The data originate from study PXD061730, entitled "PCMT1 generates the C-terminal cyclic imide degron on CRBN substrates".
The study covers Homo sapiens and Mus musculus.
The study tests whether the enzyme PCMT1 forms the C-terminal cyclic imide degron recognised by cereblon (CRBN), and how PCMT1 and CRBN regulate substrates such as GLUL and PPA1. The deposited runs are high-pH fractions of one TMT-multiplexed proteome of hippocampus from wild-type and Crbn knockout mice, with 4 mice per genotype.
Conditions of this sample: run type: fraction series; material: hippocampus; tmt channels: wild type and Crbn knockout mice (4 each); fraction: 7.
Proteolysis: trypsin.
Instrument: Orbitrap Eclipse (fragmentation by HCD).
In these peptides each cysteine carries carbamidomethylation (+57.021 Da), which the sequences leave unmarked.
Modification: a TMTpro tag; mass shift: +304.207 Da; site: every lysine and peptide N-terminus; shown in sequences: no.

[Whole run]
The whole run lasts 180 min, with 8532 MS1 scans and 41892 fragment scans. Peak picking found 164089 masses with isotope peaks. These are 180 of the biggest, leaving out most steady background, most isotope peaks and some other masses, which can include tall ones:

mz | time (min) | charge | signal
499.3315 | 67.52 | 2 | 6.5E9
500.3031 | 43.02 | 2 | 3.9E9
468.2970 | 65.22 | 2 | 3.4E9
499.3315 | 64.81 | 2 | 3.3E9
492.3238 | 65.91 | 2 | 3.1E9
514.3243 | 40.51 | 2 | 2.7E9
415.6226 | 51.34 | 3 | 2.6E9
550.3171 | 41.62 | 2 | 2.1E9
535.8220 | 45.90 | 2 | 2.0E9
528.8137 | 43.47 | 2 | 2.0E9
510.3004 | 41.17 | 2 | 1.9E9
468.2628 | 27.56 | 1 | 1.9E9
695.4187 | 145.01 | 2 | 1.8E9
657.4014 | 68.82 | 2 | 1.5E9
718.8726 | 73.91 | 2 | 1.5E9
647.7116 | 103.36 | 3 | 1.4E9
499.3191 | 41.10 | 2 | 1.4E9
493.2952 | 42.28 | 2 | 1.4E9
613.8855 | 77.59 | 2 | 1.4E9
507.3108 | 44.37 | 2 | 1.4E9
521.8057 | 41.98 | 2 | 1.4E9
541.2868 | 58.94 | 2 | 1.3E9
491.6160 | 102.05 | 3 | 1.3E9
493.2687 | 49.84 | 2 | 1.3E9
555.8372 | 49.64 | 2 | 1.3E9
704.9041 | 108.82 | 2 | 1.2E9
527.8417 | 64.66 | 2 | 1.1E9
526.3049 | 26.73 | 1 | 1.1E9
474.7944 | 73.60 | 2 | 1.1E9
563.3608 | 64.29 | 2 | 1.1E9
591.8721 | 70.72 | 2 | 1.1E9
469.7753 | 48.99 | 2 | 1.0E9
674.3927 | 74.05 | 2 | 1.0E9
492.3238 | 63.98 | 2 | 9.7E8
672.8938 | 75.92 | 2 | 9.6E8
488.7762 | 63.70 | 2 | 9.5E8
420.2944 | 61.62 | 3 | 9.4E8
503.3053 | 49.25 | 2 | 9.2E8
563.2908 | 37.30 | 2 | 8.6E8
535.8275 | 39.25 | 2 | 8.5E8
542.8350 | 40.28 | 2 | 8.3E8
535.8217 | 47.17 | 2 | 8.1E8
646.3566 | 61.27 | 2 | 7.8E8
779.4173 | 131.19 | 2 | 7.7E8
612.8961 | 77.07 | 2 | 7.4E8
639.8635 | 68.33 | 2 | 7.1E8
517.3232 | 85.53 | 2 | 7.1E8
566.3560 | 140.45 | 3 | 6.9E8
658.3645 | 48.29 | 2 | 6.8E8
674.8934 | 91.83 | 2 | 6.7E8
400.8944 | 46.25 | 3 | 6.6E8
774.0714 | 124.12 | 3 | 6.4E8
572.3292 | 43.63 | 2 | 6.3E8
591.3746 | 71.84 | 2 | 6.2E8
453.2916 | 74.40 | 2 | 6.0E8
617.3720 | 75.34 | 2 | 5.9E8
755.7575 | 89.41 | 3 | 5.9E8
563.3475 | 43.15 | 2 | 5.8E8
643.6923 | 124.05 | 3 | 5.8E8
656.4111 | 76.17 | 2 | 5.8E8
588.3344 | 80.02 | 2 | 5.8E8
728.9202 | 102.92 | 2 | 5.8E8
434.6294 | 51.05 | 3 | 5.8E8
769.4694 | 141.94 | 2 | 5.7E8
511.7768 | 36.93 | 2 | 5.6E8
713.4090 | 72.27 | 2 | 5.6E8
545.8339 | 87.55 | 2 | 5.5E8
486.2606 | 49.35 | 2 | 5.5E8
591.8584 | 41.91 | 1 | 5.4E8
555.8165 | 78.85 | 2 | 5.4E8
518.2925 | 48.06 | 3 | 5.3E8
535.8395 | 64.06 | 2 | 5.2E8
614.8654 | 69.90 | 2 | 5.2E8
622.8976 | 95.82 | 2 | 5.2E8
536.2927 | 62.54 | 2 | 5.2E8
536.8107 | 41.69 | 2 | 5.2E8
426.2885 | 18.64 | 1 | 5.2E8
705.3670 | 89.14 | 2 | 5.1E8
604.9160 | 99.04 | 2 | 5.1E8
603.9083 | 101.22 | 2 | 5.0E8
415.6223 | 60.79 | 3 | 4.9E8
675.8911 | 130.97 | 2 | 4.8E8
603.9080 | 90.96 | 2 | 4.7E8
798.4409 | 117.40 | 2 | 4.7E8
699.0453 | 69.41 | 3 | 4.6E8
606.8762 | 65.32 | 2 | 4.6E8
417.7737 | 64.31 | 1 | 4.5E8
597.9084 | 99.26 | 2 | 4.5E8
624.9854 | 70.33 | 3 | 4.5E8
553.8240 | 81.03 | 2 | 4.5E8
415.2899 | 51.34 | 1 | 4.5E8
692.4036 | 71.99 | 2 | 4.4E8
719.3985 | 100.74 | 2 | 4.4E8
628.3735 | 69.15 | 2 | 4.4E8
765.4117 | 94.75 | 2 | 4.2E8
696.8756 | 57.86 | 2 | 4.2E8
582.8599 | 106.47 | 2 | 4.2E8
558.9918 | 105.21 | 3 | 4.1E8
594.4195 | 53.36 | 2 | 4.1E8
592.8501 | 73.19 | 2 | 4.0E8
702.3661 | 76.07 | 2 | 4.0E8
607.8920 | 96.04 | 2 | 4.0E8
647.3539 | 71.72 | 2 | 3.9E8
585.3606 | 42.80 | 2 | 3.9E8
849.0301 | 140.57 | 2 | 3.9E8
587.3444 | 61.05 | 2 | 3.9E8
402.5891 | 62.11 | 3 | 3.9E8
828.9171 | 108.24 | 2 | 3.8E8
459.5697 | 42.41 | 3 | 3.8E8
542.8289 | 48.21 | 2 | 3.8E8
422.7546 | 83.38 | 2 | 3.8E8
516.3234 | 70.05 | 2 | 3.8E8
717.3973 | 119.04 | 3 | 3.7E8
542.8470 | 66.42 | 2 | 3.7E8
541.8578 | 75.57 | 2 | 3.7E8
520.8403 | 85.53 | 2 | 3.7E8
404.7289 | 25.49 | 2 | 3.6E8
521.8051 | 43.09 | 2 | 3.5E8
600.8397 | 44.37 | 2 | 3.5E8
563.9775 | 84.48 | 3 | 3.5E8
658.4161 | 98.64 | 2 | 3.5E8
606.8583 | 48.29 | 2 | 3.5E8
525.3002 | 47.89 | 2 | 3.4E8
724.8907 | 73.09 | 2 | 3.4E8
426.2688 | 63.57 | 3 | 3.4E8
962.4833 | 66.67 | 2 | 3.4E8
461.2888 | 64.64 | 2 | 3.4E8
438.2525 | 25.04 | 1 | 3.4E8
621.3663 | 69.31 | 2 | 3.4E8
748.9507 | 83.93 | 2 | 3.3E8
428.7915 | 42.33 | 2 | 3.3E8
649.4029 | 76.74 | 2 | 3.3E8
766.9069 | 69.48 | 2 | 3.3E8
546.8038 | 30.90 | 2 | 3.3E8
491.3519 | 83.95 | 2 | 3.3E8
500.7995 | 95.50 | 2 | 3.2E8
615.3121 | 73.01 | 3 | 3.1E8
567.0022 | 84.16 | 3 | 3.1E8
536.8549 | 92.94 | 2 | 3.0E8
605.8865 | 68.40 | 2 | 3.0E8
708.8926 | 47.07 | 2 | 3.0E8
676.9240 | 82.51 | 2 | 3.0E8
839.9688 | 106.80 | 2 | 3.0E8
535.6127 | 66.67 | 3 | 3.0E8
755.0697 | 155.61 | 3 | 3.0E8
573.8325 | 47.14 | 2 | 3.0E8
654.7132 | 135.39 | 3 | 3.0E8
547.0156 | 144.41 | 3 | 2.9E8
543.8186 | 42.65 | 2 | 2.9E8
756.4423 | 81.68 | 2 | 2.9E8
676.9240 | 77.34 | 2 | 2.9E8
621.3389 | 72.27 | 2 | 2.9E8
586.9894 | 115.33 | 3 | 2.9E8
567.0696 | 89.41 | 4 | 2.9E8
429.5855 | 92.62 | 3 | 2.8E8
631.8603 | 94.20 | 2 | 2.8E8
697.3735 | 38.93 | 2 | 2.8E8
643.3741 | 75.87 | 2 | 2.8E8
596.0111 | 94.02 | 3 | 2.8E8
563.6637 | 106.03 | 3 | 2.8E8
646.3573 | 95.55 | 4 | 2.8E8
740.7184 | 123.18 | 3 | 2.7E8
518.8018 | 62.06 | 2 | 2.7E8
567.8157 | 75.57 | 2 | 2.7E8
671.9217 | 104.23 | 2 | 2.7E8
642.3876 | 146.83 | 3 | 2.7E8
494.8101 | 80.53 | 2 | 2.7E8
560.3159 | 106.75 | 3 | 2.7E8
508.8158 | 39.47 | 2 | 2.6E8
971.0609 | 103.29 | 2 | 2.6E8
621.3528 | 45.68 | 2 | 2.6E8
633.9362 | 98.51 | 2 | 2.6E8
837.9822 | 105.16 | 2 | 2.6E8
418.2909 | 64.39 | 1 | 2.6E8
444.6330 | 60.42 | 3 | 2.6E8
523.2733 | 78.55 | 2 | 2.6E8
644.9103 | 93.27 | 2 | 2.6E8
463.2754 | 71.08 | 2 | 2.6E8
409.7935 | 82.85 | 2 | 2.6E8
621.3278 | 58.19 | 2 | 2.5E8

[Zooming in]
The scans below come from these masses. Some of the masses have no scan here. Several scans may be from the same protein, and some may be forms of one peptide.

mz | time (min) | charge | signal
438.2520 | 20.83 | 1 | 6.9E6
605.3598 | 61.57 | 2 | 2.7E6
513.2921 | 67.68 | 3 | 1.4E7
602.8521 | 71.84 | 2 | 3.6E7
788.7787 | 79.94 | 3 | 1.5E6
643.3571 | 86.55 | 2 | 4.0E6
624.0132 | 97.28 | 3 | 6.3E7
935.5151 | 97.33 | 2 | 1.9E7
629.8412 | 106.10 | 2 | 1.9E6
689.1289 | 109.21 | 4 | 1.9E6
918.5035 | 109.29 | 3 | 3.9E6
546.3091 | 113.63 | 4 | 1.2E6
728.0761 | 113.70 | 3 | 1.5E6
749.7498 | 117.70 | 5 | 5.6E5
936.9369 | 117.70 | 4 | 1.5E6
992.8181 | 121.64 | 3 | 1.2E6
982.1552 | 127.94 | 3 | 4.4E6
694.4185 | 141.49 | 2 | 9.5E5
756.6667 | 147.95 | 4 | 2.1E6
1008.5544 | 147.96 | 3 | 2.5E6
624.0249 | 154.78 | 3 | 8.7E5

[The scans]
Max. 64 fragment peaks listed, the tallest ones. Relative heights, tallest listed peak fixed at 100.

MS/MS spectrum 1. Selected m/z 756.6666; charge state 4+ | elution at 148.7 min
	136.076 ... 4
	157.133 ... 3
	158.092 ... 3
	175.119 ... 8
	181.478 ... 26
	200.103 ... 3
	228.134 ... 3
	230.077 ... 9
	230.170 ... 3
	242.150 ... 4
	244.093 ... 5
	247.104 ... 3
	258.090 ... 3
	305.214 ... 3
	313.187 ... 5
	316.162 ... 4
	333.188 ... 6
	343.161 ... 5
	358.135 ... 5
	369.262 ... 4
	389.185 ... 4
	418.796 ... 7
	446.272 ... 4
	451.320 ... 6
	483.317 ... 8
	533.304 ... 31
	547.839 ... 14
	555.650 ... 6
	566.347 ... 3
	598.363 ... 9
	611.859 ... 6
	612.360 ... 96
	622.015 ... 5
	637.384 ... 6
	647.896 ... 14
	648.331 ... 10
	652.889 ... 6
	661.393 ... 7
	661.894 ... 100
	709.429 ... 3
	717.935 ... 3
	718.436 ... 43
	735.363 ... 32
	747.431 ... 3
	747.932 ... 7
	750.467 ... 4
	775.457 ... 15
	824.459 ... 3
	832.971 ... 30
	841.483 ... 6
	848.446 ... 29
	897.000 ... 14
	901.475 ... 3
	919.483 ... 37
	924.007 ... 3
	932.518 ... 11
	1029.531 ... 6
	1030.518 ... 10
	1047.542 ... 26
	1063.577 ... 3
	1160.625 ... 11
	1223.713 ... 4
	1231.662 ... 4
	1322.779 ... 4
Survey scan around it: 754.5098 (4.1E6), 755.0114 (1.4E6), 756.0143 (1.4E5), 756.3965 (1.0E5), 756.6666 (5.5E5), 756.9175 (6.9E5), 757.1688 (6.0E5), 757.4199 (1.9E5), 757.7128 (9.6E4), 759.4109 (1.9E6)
Explained peaks: y1 +R at 175.119, y3 +GT at 333.188, y4 +L at 446.272, y5 +S at 533.304, y6 +D at 648.331, y7 +S at 735.363, y8 +L at 848.446, y9 +A at 919.483, y10 +Q at 1047.542, y11 +L at 1160.625, y12 +A at 1231.662, b1^2 +K at 369.262, b2^2 +V at 418.796, b3^2 +E at 483.317, b4^2 +E at 547.839, b5 +E at 1223.713, b5^2 at 612.360, b6 +V at 1322.779, b6^2 at 661.894, b7^2 +I at 718.436, b8^2 +N at 775.457, b9^2 +D at 832.971, b10^2 +Q at 897.000, b11^2 +A at 932.518, y1-17 at 158.092, y3-17 at 316.162, y9-18 at 901.475, y10-18 at 1029.531, y10-17 at 1030.518, b6-18^2 at 652.889, b7-18^2 at 709.429, b9-17^2 at 824.459, b11-17^2 at 924.007, internal-QA at 200.103, internal-IN at 228.134, internal-ND at 230.077, internal-LQ at 242.150, internal-DQ at 244.093, internal-QAL at 313.187, internal-IND at 343.161, internal-NDQ at 358.135, whole tag at 305.214
Best candidate: KVEEEVINDQALQALSDSLGTR
Probability: 99%

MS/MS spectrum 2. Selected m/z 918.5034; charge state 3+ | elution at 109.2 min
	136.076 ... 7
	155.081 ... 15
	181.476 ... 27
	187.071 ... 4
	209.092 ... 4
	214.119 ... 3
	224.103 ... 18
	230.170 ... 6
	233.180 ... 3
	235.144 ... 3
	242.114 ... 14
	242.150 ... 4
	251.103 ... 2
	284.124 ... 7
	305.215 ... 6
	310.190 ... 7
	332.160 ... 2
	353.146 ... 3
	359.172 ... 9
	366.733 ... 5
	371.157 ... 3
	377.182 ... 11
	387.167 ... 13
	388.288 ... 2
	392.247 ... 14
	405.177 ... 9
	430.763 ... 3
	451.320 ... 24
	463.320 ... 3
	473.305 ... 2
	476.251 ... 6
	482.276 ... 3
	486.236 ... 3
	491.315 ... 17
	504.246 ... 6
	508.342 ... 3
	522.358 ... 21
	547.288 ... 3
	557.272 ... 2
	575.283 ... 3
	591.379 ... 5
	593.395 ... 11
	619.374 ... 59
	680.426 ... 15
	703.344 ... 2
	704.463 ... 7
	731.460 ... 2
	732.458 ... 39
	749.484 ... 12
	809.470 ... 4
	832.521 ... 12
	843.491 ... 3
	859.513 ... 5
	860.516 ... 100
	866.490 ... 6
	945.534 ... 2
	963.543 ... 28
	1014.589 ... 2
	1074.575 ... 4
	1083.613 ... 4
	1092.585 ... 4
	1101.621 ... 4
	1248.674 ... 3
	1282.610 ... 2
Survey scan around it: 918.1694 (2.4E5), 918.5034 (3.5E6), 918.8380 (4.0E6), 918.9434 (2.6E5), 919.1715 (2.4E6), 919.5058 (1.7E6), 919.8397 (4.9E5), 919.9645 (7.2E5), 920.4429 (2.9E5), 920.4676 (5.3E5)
Explained peaks: y1 +K at 451.320, y2 +A at 522.358, y3 +A at 593.395, y4 +S at 680.426, y5 +E at 809.470, y6 +G at 866.490, y7 +P at 963.543, y7^2 at 482.276, y8 +E at 1092.585, y10 +GV at 1248.674, b1 +S at 392.247, b2 +V at 491.315, b3 +Q at 619.374, b4 +L at 732.458, b5 +Q at 860.516, b7 +PG at 1014.589, b8 +S at 1101.621, y7-18 at 945.534, y8-18 at 1074.575, b2-18 at 473.305, b5-17 at 843.491, b8-18 at 1083.613, a2 at 463.320, a3 at 591.379, a4 at 704.463, a5 at 832.521, internal-PG at 155.081, internal-GE at 187.071, internal-PGS-18 at 224.103, internal-PGS at 242.114, internal-QL at 242.150, internal-SY at 251.103, internal-EPG at 284.124, internal-PGES at 371.157, internal-PGSY at 405.177, internal-PGSYV at 504.246, internal-PGSYVA at 575.283, imm(Y) at 136.076, whole tag at 305.215
Best candidate: SVQLQPGSYVAAGVEPGESAAK
Probability: 99%

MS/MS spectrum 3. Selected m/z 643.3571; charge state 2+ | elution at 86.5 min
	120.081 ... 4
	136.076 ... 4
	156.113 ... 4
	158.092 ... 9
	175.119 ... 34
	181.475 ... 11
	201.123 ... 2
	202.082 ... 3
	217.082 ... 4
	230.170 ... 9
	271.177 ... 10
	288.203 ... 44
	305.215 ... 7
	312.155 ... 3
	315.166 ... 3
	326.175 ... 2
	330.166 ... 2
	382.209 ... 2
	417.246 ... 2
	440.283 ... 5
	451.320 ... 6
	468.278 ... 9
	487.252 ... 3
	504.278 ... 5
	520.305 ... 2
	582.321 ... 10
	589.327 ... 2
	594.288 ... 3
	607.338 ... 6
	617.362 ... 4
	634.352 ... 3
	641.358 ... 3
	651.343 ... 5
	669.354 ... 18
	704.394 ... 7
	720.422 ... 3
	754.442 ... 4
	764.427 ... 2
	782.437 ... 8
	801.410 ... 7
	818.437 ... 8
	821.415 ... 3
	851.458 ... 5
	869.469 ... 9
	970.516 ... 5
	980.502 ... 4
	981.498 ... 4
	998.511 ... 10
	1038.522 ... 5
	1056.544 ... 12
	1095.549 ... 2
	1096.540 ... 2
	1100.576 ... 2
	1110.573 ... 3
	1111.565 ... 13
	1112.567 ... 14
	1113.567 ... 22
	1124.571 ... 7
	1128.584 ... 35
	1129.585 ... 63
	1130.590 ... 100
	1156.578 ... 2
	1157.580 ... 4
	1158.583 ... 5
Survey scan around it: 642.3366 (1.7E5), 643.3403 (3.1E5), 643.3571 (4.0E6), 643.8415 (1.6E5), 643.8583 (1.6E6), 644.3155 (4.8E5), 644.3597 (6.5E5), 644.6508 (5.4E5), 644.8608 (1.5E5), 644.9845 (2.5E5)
Explained peaks: y1 +R at 175.119, y2 +L at 288.203, y3 +E at 417.246, y4 +S at 504.278, y5 +L at 617.362, y6 +S at 704.394, y7 +N at 818.437, b1 +Y at 468.278, b2 +N at 582.321, b3 +S at 669.354, b4 +L at 782.437, b5 +S at 869.469, b6 +E at 998.511, y1-17 at 158.092, y2-17 at 271.177, y4-17 at 487.252, y7-17 at 801.410, b3-18 at 651.343, b4-18 at 764.427, b5-18 at 851.458, b6-18 at 980.502, a1 at 440.283, a3 at 641.358, a4 at 754.442, a6 at 970.516, precursor-18^2 at 634.352, internal-LSE-18 at 312.155, internal-NSL at 315.166, internal-LSE at 330.166, imm(Y) at 136.076, whole tag at 305.215, b6-18+i at 981.498
Best candidate: YNSLSELR
Probability: 99%

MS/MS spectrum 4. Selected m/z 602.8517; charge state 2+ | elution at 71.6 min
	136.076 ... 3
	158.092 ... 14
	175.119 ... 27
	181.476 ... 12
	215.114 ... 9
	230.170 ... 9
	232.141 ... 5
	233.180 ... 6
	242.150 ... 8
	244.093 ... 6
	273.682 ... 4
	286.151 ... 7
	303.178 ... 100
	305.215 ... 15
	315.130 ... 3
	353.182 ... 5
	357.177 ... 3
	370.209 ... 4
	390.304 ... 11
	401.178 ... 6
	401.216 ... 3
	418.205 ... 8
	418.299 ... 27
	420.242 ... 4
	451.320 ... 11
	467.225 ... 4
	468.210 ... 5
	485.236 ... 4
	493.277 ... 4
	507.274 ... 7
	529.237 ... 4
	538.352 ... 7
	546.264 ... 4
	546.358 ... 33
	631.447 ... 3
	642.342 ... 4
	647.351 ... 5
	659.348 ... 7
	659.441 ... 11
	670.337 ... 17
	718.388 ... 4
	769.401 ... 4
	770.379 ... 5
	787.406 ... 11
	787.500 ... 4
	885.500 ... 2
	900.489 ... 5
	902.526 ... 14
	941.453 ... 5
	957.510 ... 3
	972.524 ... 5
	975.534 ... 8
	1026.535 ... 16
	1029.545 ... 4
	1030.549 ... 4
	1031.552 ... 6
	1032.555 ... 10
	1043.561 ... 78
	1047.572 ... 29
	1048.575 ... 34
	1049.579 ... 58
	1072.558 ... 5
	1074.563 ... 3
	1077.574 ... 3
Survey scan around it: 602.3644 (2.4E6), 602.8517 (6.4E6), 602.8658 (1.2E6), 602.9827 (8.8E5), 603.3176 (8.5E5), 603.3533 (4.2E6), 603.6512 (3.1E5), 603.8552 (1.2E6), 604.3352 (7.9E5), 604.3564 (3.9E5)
Explained peaks: y1 +R at 175.119, y2 +G at 232.141, y3 +A at 303.178, y4 +D at 418.205, y5 +Q at 546.264, y6 +L at 659.348, y7 +Q at 787.406, b1 +I at 418.299, b2 +Q at 546.358, b3 +L at 659.441, b4 +Q at 787.500, b5 +D at 902.526, y1-17 at 158.092, y2-17 at 215.114, y3-17 at 286.151, y4-17 at 401.178, y5-17 at 529.237, y7-18 at 769.401, y7-17 at 770.379, b5-17 at 885.500, a1 at 390.304, a3 at 631.447, internal-QL at 242.150, internal-QD at 244.093, internal-QDA at 315.130, internal-LQD at 357.177, internal-QLQ at 370.209, internal-QLQD at 485.236, whole tag at 305.215
Best candidate: IQLQDAGR
Probability: 99%

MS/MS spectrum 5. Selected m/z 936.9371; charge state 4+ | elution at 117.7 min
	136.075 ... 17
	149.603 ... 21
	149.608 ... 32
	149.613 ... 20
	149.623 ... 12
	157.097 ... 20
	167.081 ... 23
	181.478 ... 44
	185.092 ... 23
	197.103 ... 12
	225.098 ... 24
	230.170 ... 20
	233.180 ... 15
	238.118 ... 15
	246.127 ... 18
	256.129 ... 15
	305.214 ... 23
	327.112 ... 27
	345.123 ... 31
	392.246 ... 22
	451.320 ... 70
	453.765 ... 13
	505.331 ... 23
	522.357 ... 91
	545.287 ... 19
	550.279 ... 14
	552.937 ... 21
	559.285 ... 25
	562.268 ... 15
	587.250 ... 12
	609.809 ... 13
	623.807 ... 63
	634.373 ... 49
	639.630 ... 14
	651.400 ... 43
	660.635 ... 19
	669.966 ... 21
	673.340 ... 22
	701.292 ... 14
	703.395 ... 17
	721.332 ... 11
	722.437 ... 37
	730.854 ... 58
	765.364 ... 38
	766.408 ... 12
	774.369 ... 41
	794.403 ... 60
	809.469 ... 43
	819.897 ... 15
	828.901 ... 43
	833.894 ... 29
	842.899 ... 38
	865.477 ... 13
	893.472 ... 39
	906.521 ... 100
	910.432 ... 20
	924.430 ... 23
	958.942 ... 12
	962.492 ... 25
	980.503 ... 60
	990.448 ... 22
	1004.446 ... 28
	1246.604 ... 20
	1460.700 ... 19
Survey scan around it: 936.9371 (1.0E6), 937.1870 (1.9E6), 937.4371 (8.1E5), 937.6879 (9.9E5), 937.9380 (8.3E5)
Explained peaks: y1 +K at 451.320, y2 +A at 522.357, y3 +E at 651.400, y4 +A at 722.437, y5 +S at 809.469, y6 +P at 906.521, y6^2 at 453.765, b1 +S at 392.246, b2 +L at 505.331, b3 +E at 634.373, b4 +C at 794.403, b5 +V at 893.472, b6 +S at 980.503, b7^2 +H at 559.285, b8 +E at 1246.604, b8^2 at 623.807, b9^2 +V at 673.340, b10 +D at 1460.700, b10^2 at 730.854, b11^2 +S at 774.369, b12^2 +H at 842.899, b12^3 at 562.268, b13^2 +Y at 924.430, b14^2 +C at 1004.446, b14^3 at 669.966, b6-18 at 962.492, b7-18^2 at 550.279, b11-18^2 at 765.364, b12-18^2 at 833.894, a4 at 766.408, a5 at 865.477, internal-PS-28 at 157.097, internal-PS-18 at 167.081, internal-PS at 185.092, internal-SH-28 at 197.103, internal-SH at 225.098, internal-PSA-18 at 238.118, internal-PSA at 256.129, internal-CPS-18 at 327.112, internal-CPS at 345.123, internal-PSCLE at 587.250, internal-PSCLEN at 701.292, imm(Y) at 136.075, whole tag at 305.214
Best candidate: SLECVSHEVDSHYCPSCLENMPSAEAK
Probability: 99%

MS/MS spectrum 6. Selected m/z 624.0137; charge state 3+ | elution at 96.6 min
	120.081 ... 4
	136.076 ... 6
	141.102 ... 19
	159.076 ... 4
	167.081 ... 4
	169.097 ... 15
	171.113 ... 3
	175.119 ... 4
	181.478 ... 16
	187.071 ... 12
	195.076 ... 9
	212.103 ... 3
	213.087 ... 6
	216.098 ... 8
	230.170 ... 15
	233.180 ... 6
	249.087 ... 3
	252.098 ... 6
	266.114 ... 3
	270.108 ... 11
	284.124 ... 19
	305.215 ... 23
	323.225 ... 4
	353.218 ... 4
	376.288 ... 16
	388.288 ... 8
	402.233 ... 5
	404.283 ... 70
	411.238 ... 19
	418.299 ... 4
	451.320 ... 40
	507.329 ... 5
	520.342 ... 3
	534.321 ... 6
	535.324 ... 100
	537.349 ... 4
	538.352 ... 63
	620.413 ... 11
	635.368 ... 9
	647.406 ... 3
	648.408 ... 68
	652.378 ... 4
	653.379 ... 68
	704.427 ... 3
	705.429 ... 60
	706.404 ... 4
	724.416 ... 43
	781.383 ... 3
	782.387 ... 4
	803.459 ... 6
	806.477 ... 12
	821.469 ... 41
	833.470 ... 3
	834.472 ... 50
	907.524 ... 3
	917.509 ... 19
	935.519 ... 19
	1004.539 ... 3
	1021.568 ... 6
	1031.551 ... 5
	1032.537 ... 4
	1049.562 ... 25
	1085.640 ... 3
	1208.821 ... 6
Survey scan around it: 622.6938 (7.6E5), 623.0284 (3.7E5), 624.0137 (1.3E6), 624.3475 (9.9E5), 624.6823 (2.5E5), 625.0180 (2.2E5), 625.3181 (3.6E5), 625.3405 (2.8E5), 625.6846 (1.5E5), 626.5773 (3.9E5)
Explained peaks: y1 +K at 451.320, y2 +S at 538.352, y3 +D at 653.379, y4 +A at 724.416, y5 +P at 821.469, y5^2 at 411.238, b1 +V at 404.283, b2 +M at 535.324, b3 +L at 648.408, b4 +G at 705.429, b5 +E at 834.472, b6 +T at 935.519, b7 +N at 1049.562, y2-18 at 520.342, y3-18 at 635.368, y4-18 at 706.404, y5-18 at 803.459, y5-18^2 at 402.233, b6-18 at 917.509, b7-18 at 1031.551, b7-17 at 1032.537, a1 at 376.288, a2 at 507.329, a3 at 620.413, a5 at 806.477, a6 at 907.524, a7 at 1021.568, internal-PA-28 at 141.102, internal-GE-28 at 159.076, internal-PA at 169.097, internal-LG at 171.113, internal-GE at 187.071, internal-NP at 212.103, internal-TN at 216.098, internal-PAD at 284.124, whole tag at 305.215
Best candidate: VMLGETNPADSK
Probability: 99%

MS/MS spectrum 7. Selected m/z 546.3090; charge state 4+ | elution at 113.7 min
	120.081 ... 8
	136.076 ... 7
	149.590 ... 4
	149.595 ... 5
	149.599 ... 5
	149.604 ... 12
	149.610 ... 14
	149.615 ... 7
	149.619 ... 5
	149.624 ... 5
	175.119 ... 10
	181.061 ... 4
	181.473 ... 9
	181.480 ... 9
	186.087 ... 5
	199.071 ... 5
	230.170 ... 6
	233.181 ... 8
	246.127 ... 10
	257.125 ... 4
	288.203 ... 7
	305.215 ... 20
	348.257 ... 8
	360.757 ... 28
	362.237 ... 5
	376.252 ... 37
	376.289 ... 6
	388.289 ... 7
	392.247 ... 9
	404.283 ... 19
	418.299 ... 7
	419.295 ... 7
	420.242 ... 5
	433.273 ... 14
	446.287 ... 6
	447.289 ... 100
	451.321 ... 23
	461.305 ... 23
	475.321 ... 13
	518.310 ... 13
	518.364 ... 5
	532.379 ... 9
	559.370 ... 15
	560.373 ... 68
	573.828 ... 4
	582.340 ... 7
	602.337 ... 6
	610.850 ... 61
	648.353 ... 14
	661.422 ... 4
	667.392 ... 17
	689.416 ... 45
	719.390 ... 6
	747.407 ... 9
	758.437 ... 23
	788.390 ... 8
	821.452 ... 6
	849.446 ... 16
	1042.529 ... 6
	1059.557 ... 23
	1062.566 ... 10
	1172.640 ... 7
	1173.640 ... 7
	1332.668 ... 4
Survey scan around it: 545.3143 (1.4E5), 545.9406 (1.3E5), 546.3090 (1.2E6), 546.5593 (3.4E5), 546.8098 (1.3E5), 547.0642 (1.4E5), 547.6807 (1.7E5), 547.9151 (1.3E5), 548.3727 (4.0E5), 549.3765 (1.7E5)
Explained peaks: y1 +K at 451.321, y3^2 +LR at 360.757, y6^2 +AED at 518.310, y7^2 +Q at 582.340, y8^2 +G at 610.850, y9^2 +L at 667.392, y10^2 +C at 747.407, b1 +A at 376.252, b2 +A at 447.289, b3 +L at 560.373, b4 +E at 689.416, b5 +C at 849.446, y7-17^2 at 573.828, y8-17^2 at 602.337, a1 at 348.257, a2 at 419.295, a3 at 532.379, a4 at 661.422, a5 at 821.452, internal-GQ at 186.087, internal-GQA at 257.125, whole tag at 305.215
Best candidate: AALECLGQAEDLRK
Probability: 99%

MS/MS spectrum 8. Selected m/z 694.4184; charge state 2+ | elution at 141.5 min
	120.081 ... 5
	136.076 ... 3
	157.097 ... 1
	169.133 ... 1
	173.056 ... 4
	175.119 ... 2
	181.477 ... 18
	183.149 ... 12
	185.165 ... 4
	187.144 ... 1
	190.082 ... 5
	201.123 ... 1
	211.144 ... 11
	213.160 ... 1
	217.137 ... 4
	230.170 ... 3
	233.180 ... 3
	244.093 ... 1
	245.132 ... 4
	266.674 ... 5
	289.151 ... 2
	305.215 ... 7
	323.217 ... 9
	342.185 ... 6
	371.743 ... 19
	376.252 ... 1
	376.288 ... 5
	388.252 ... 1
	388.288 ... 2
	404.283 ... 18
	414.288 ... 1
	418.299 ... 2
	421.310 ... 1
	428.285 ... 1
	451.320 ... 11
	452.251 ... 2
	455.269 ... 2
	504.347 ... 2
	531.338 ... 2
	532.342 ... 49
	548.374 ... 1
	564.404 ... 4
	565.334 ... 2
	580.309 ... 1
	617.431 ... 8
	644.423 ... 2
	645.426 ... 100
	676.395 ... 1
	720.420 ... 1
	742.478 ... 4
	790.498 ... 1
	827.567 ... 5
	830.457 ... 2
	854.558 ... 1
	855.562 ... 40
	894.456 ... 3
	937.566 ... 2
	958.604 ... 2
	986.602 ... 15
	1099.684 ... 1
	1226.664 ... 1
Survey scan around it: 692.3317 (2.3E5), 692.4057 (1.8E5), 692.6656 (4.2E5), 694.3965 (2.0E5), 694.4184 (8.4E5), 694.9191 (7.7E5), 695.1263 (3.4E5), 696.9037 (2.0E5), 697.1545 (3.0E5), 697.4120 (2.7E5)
Explained peaks: y2 +GN at 190.082, y3 +V at 289.151, b1 +V at 404.283, b2 +Q at 532.342, b3 +I at 645.426, b4 +P at 742.478, b5 +I at 855.562, b6 +M at 986.602, b7 +L at 1099.684, y2-17 at 173.056, a1 at 376.288, a2 at 504.347, a3 at 617.431, a5 at 827.567, a6 at 958.604, internal-VG at 157.097, internal-IP-28 at 183.149, internal-LV-28 at 185.165, internal-IP at 211.144, internal-LV at 213.160, internal-IM-28 at 217.137, internal-IM at 245.132, internal-PIM at 342.185, internal-IPIM at 455.269, whole tag at 305.215
Best candidate: VQIPIMLVGN
Probability: 99%

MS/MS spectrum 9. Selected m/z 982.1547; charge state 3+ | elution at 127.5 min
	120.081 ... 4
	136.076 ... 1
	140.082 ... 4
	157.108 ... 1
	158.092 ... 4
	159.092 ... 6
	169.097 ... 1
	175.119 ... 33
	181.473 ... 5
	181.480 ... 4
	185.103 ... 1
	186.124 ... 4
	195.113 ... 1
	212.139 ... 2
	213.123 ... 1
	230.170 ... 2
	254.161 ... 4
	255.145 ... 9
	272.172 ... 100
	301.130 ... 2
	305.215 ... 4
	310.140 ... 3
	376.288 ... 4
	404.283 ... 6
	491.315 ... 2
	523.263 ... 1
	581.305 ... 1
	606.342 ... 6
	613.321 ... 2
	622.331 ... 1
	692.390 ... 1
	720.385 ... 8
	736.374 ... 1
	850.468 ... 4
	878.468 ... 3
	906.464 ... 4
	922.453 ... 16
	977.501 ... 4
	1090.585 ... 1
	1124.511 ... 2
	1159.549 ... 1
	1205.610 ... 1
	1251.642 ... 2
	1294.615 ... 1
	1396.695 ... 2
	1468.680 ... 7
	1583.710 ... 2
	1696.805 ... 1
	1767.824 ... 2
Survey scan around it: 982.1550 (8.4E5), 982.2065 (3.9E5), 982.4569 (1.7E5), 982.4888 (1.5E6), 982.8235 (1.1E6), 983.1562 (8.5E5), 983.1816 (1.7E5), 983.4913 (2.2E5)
Explained peaks: y1 +R at 175.119, y2 +P at 272.172, y5 +PPD at 581.305, b1 +V at 404.283, b2 +S at 491.315, b3 +D at 606.342, b4 +N at 720.385, b5 +W at 906.464, b6 +A at 977.501, b7 +I at 1090.585, b8 +D at 1205.610, y1-18 at 157.108, y1-17 at 158.092, y2-18 at 254.161, y2-17 at 255.145, a1 at 376.288, a4 at 692.390, a5 at 878.468, internal-PP at 195.113, internal-NW at 301.130, internal-PPD at 310.140, imm(W) at 159.092, whole tag at 305.215
Best candidate: VSDNWAIDSSAVSDWNVGRPPDPR
Probability: 90%

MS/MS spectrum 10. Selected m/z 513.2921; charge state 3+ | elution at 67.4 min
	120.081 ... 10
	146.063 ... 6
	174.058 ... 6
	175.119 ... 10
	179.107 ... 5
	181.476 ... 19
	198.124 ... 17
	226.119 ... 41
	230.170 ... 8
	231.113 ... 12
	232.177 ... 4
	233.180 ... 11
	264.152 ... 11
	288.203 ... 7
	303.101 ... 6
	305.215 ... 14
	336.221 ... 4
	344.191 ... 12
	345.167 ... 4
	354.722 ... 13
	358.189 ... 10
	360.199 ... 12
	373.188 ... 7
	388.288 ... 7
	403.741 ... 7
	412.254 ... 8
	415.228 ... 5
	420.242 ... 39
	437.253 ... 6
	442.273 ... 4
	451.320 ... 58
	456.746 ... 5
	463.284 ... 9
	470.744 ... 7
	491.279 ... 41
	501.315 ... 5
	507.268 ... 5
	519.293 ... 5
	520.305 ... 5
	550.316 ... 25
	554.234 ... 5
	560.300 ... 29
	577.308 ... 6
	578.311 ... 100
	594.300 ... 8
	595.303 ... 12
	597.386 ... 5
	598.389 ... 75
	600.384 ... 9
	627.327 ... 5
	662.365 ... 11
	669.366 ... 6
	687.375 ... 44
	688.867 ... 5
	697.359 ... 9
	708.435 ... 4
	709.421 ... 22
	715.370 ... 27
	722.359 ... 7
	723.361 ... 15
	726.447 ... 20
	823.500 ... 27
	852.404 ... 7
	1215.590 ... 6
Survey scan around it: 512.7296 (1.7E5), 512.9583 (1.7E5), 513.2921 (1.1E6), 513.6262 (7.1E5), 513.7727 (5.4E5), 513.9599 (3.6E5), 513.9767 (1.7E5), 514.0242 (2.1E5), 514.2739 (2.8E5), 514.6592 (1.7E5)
Explained peaks: y1 +K at 451.320, y2 +F at 598.389, y3 +Q at 726.447, y4 +P at 823.500, y4^2 at 412.254, b1 +D at 420.242, b2 +A at 491.279, b3 +S at 578.311, b4 +H at 715.370, b4^2 at 358.189, b6^2 +PQ at 470.744, y3-18 at 708.435, y3-17 at 709.421, y4-17^2 at 403.741, b3-18 at 560.300, b4-18 at 697.359, a2 at 463.284, a3 at 550.316, a4 at 687.375, internal-PQ-28 at 198.124, internal-PQ at 226.119, internal-PQF at 373.188, imm(F) at 120.081, whole tag at 305.215
Best candidate: DASHPQFK
Probability: 99%

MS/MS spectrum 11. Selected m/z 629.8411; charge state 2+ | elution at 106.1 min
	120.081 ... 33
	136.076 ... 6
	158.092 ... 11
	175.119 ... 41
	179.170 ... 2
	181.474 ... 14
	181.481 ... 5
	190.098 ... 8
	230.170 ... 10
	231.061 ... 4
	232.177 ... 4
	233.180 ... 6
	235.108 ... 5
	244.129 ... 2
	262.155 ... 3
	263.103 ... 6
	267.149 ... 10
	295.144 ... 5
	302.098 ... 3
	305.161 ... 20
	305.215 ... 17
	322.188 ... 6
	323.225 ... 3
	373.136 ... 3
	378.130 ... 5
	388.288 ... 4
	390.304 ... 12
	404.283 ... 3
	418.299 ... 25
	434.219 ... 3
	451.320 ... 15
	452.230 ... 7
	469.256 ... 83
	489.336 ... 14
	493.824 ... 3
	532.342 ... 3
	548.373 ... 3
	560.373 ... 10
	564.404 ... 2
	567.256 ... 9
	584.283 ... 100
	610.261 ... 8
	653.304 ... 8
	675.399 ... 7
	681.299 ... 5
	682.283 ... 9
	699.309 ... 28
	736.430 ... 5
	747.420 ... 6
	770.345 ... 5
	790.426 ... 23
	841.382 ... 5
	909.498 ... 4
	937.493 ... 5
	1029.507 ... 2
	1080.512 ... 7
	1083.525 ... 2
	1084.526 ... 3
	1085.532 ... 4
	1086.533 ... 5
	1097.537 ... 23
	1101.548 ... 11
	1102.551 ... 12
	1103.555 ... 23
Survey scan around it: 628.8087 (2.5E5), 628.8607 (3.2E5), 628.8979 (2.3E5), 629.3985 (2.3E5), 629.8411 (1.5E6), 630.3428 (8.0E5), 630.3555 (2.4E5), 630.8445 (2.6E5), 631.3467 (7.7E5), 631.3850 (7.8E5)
Explained peaks: y1 +R at 175.119, y2 +F at 322.188, y3 +F at 469.256, y4 +D at 584.283, y5 +N(deam) at 699.309, y6 +A at 770.345, y7 +A at 841.382, b1 +L at 418.299, b2 +A at 489.336, b3 +A at 560.373, b4 +N(deam) at 675.399, b5 +D at 790.426, b6 +F at 937.493, y1-17 at 158.092, y2-17 at 305.161, y3-17 at 452.230, y4-17 at 567.256, y5-18 at 681.299, y5-17 at 682.283, a1 at 390.304, a6 at 909.498, internal-N(deam)D at 231.061, internal-DF-28 at 235.108, internal-DF at 263.103, internal-FF-28 at 267.149, internal-FF at 295.144, internal-AN(deam)D at 302.098, internal-AAN(deam)D at 373.136, internal-N(deam)DF at 378.130, imm(F) at 120.081, whole tag at 305.215
Best candidate: LAAN(deam)DFFR
Probability: 99%

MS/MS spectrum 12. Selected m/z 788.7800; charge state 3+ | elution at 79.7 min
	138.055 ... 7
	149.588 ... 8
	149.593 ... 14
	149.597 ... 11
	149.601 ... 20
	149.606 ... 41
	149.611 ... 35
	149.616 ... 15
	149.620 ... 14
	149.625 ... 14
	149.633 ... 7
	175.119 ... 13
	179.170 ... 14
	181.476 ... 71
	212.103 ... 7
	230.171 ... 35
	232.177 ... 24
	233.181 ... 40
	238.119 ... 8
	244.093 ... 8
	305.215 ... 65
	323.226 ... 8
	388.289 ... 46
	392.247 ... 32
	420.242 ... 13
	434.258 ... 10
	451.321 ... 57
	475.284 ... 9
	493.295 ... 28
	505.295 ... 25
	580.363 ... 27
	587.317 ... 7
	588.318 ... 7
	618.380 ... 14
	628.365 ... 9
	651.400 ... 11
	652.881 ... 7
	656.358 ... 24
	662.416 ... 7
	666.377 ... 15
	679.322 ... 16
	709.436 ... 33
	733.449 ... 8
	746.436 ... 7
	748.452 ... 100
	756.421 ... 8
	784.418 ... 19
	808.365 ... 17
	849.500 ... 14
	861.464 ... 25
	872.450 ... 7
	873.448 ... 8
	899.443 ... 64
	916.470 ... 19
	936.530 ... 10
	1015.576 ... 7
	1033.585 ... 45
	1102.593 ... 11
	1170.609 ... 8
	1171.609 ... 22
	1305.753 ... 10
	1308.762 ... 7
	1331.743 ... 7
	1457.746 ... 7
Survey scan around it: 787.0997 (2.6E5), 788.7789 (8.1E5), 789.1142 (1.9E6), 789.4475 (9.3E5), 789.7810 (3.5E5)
Explained peaks: y1 +K at 451.321, y2 +E at 580.363, y3 +A at 651.400, y4 +P at 748.452, y5 +T at 849.500, y6 +S at 936.530, y7 +P at 1033.585, y8^2 +K at 733.449, b1 +S at 392.247, b2 +T at 493.295, b3 +Y at 656.358, b4 +Q at 784.418, b5 +D at 899.443, b6 +K at 1331.743, b6^2 at 666.377, y7-18 at 1015.576, b2-18 at 475.284, a3 at 628.365, a4 at 756.421, whole tag at 305.215
Best candidate: STYQDKPSTPAEK
Probability: 99%

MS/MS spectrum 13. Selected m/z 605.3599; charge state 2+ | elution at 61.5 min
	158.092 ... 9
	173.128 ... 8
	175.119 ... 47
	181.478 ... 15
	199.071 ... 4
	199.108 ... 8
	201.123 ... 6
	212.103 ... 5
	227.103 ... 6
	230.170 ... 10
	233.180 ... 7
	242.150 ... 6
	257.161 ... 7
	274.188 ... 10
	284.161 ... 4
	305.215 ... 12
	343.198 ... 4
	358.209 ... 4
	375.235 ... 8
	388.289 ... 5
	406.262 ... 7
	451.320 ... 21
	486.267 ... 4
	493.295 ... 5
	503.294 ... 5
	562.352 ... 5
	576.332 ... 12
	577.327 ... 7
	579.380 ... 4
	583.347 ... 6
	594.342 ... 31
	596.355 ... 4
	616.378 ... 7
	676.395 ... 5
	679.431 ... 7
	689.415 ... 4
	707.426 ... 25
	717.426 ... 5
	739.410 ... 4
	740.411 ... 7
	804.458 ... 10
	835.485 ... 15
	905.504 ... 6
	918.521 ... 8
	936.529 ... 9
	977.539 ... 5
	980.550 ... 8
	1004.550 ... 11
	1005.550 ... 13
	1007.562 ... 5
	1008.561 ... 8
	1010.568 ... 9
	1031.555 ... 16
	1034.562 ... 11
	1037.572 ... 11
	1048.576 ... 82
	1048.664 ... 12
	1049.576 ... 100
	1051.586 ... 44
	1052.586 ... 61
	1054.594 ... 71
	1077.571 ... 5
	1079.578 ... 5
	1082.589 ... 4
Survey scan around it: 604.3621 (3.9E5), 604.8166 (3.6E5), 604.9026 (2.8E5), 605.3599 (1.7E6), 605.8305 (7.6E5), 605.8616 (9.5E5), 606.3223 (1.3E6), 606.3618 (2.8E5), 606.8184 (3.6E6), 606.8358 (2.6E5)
Explained peaks: y1 +R at 175.119, y2 +V at 274.188, y3 +T at 375.235, y4 +Q at 503.294, y5 +L at 616.378, y6 +T at 717.426, y7 +S at 804.458, b1 +T at 406.262, b2 +S at 493.295, b3 +T at 594.342, b4 +L at 707.426, b5 +Q at 835.485, b6 +T at 936.529, y1-17 at 158.092, y2-17 at 257.161, y3-17 at 358.209, y4-17 at 486.267, b3-18 at 576.332, b4-18 at 689.415, b6-18 at 918.521, a4 at 679.431, precursor-18^2 at 596.355, internal-TLQ at 343.198, whole tag at 305.215
Best candidate: TSTLQTVR
Probability: 99%

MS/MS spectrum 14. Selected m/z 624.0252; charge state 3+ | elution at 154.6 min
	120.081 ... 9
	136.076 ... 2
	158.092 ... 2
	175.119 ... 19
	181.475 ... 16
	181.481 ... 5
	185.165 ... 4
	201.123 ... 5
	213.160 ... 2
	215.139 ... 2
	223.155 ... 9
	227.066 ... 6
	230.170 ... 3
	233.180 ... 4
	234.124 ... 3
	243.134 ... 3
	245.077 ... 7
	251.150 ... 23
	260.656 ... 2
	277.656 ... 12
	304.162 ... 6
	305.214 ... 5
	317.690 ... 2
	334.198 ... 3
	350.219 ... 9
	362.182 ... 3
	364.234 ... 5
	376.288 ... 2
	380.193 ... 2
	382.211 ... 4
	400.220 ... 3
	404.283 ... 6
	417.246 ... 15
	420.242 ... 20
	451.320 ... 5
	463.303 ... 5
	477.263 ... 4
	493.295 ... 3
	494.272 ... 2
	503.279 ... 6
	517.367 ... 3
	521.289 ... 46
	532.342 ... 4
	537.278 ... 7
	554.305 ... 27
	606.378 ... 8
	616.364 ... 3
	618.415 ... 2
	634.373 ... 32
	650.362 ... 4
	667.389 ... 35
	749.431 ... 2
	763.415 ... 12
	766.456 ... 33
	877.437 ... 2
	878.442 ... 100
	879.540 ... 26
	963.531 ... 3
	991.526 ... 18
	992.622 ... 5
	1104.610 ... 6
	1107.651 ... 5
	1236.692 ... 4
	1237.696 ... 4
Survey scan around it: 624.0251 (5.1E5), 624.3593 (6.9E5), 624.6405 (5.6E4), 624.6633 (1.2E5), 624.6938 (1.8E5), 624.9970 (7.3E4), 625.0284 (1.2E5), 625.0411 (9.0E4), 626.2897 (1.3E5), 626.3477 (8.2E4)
Explained peaks: y1 +R at 175.119, y2 +E at 304.162, y3 +L at 417.246, y4 +H at 554.305, y4^2 at 277.656, y5 +L at 667.389, y5^2 at 334.198, y6 +V at 766.456, y7 +L at 879.540, y8 +I at 992.622, y9 +D at 1107.651, y10 +E at 1236.692, b1 +D at 420.242, b2 +T at 521.289, b3 +I at 634.373, b4 +E at 763.415, b5 +D at 878.442, b6 +I at 991.526, b7 +L at 1104.610, y1-17 at 158.092, y3-17 at 400.220, y4-17 at 537.278, y5-17 at 650.362, y6-17 at 749.431, b2-18 at 503.279, b3-18 at 616.364, a2 at 493.295, a3 at 606.378, a6 at 963.531, internal-LV-28 at 185.165, internal-LV at 213.160, internal-TI at 215.139, internal-LH-28 at 223.155, internal-ED-18 at 227.066, internal-IE at 243.134, internal-ED at 245.077, internal-LH at 251.150, internal-VLH at 350.219, internal-HLE-18 at 362.182, internal-LHL at 364.234, internal-HLE at 380.193, internal-LVLH at 463.303, whole tag at 305.214, y10+i at 1237.696
Best candidate: DTIEDILVLHLER
Probability: 99%

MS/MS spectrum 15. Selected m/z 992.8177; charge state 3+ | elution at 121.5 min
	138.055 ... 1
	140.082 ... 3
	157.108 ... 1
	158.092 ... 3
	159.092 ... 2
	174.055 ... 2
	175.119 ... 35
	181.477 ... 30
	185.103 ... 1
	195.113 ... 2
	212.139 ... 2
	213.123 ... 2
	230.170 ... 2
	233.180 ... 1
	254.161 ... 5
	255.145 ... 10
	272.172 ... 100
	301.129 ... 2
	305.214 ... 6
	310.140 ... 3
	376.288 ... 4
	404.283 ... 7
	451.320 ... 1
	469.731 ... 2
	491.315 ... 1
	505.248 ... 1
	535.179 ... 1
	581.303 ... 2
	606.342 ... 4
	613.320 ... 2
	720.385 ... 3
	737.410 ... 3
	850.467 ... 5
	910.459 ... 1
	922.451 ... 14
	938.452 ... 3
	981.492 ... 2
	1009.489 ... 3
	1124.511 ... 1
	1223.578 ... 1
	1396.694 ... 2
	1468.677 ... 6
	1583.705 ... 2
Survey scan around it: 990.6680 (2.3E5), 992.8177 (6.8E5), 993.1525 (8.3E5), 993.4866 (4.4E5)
Explained peaks: y1 +R at 175.119, y2 +P at 272.172, y5 +PPD at 581.303, y6 +R at 737.410, b1 +V at 404.283, b2 +S at 491.315, b3 +D at 606.342, b4 +N at 720.385, b5 +W(diox) at 938.452, b6 +A at 1009.489, y1-18 at 157.108, y1-17 at 158.092, y2-18 at 254.161, y2-17 at 255.145, a1 at 376.288, a5 at 910.459, a6 at 981.492, internal-PP at 195.113, internal-WN at 301.129, internal-PPD at 310.140, internal-SDNW(diox) at 535.179, imm(W) at 159.092, whole tag at 305.214
Best candidate: VSDNW(diox)AIDSSAVSDWNVGRPPDPR
Probability: 40%
Other candidates: other 60%

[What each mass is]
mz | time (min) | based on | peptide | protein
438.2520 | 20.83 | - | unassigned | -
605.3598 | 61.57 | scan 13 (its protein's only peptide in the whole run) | TSTLQTVR | Nopchap1 (rests on one peptide)
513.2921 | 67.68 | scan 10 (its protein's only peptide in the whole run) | DASHPQFK | Isoc2a (rests on one peptide)
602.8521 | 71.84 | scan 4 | IQLQDAGR | Slc25a22 (or a close relative)
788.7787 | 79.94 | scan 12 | STYQDKPSTPAEK | Cast
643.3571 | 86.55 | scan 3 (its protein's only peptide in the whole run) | YNSLSELR | Lrrtm1 (rests on one peptide)
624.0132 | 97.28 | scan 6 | VMLGETNPADSK | NME2 (or a close relative)
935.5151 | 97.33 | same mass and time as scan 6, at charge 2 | VMLGETNPADSK | NME2 (or a close relative)
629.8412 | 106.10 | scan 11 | LAAN(deam)DFFR | Slc25a22 (or a close relative)
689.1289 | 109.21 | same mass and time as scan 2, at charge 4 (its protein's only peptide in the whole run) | SVQLQPGSYVAAGVEPGESAAK | Fbxo7 (rests on one peptide)
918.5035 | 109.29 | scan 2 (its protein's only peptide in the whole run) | SVQLQPGSYVAAGVEPGESAAK | Fbxo7 (rests on one peptide)
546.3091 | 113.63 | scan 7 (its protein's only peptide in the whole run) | AALECLGQAEDLRK | Ifit3 (rests on one peptide)
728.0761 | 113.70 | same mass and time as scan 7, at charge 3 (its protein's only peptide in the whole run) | AALECLGQAEDLRK | Ifit3 (rests on one peptide)
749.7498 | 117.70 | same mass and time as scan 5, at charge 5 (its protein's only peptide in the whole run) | SLECVSHEVDSHYCPSCLENMPSAEAK | Dctn4 (rests on one peptide)
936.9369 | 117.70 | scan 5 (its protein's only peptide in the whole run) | SLECVSHEVDSHYCPSCLENMPSAEAK | Dctn4 (rests on one peptide)
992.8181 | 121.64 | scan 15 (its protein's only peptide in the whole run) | VSDNW(diox)AIDSSAVSDWNVGRPPDPR (only a guess) | Acp1 (or a close relative), if the peptide is right (rests on one peptide)
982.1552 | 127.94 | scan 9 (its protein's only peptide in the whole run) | VSDNWAIDSSAVSDWNVGRPPDPR | Acp1 (or a close relative) (rests on one peptide)
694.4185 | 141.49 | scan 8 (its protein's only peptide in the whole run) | VQIPIMLVGN | Rheb (rests on one peptide)
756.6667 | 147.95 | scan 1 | KVEEEVINDQALQALSDSLGTR | Cast
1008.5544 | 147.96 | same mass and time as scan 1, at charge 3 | KVEEEVINDQALQALSDSLGTR | Cast
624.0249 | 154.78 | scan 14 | DTIEDILVLHLER | Inpp5b

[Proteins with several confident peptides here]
- Scans 1 and 12: 2 peptides of Calpastatin (Cast, P51125). These scans cover residues 360-381 and 459-471 of its 788 residues.
- Scans 4 and 11: 2 peptides of Mitochondrial glutamate carrier 1 (Slc25a22, Q9D6M3). These scans cover residues 84-91 and 129-136 of its 323 residues. Each could also come from a close relative.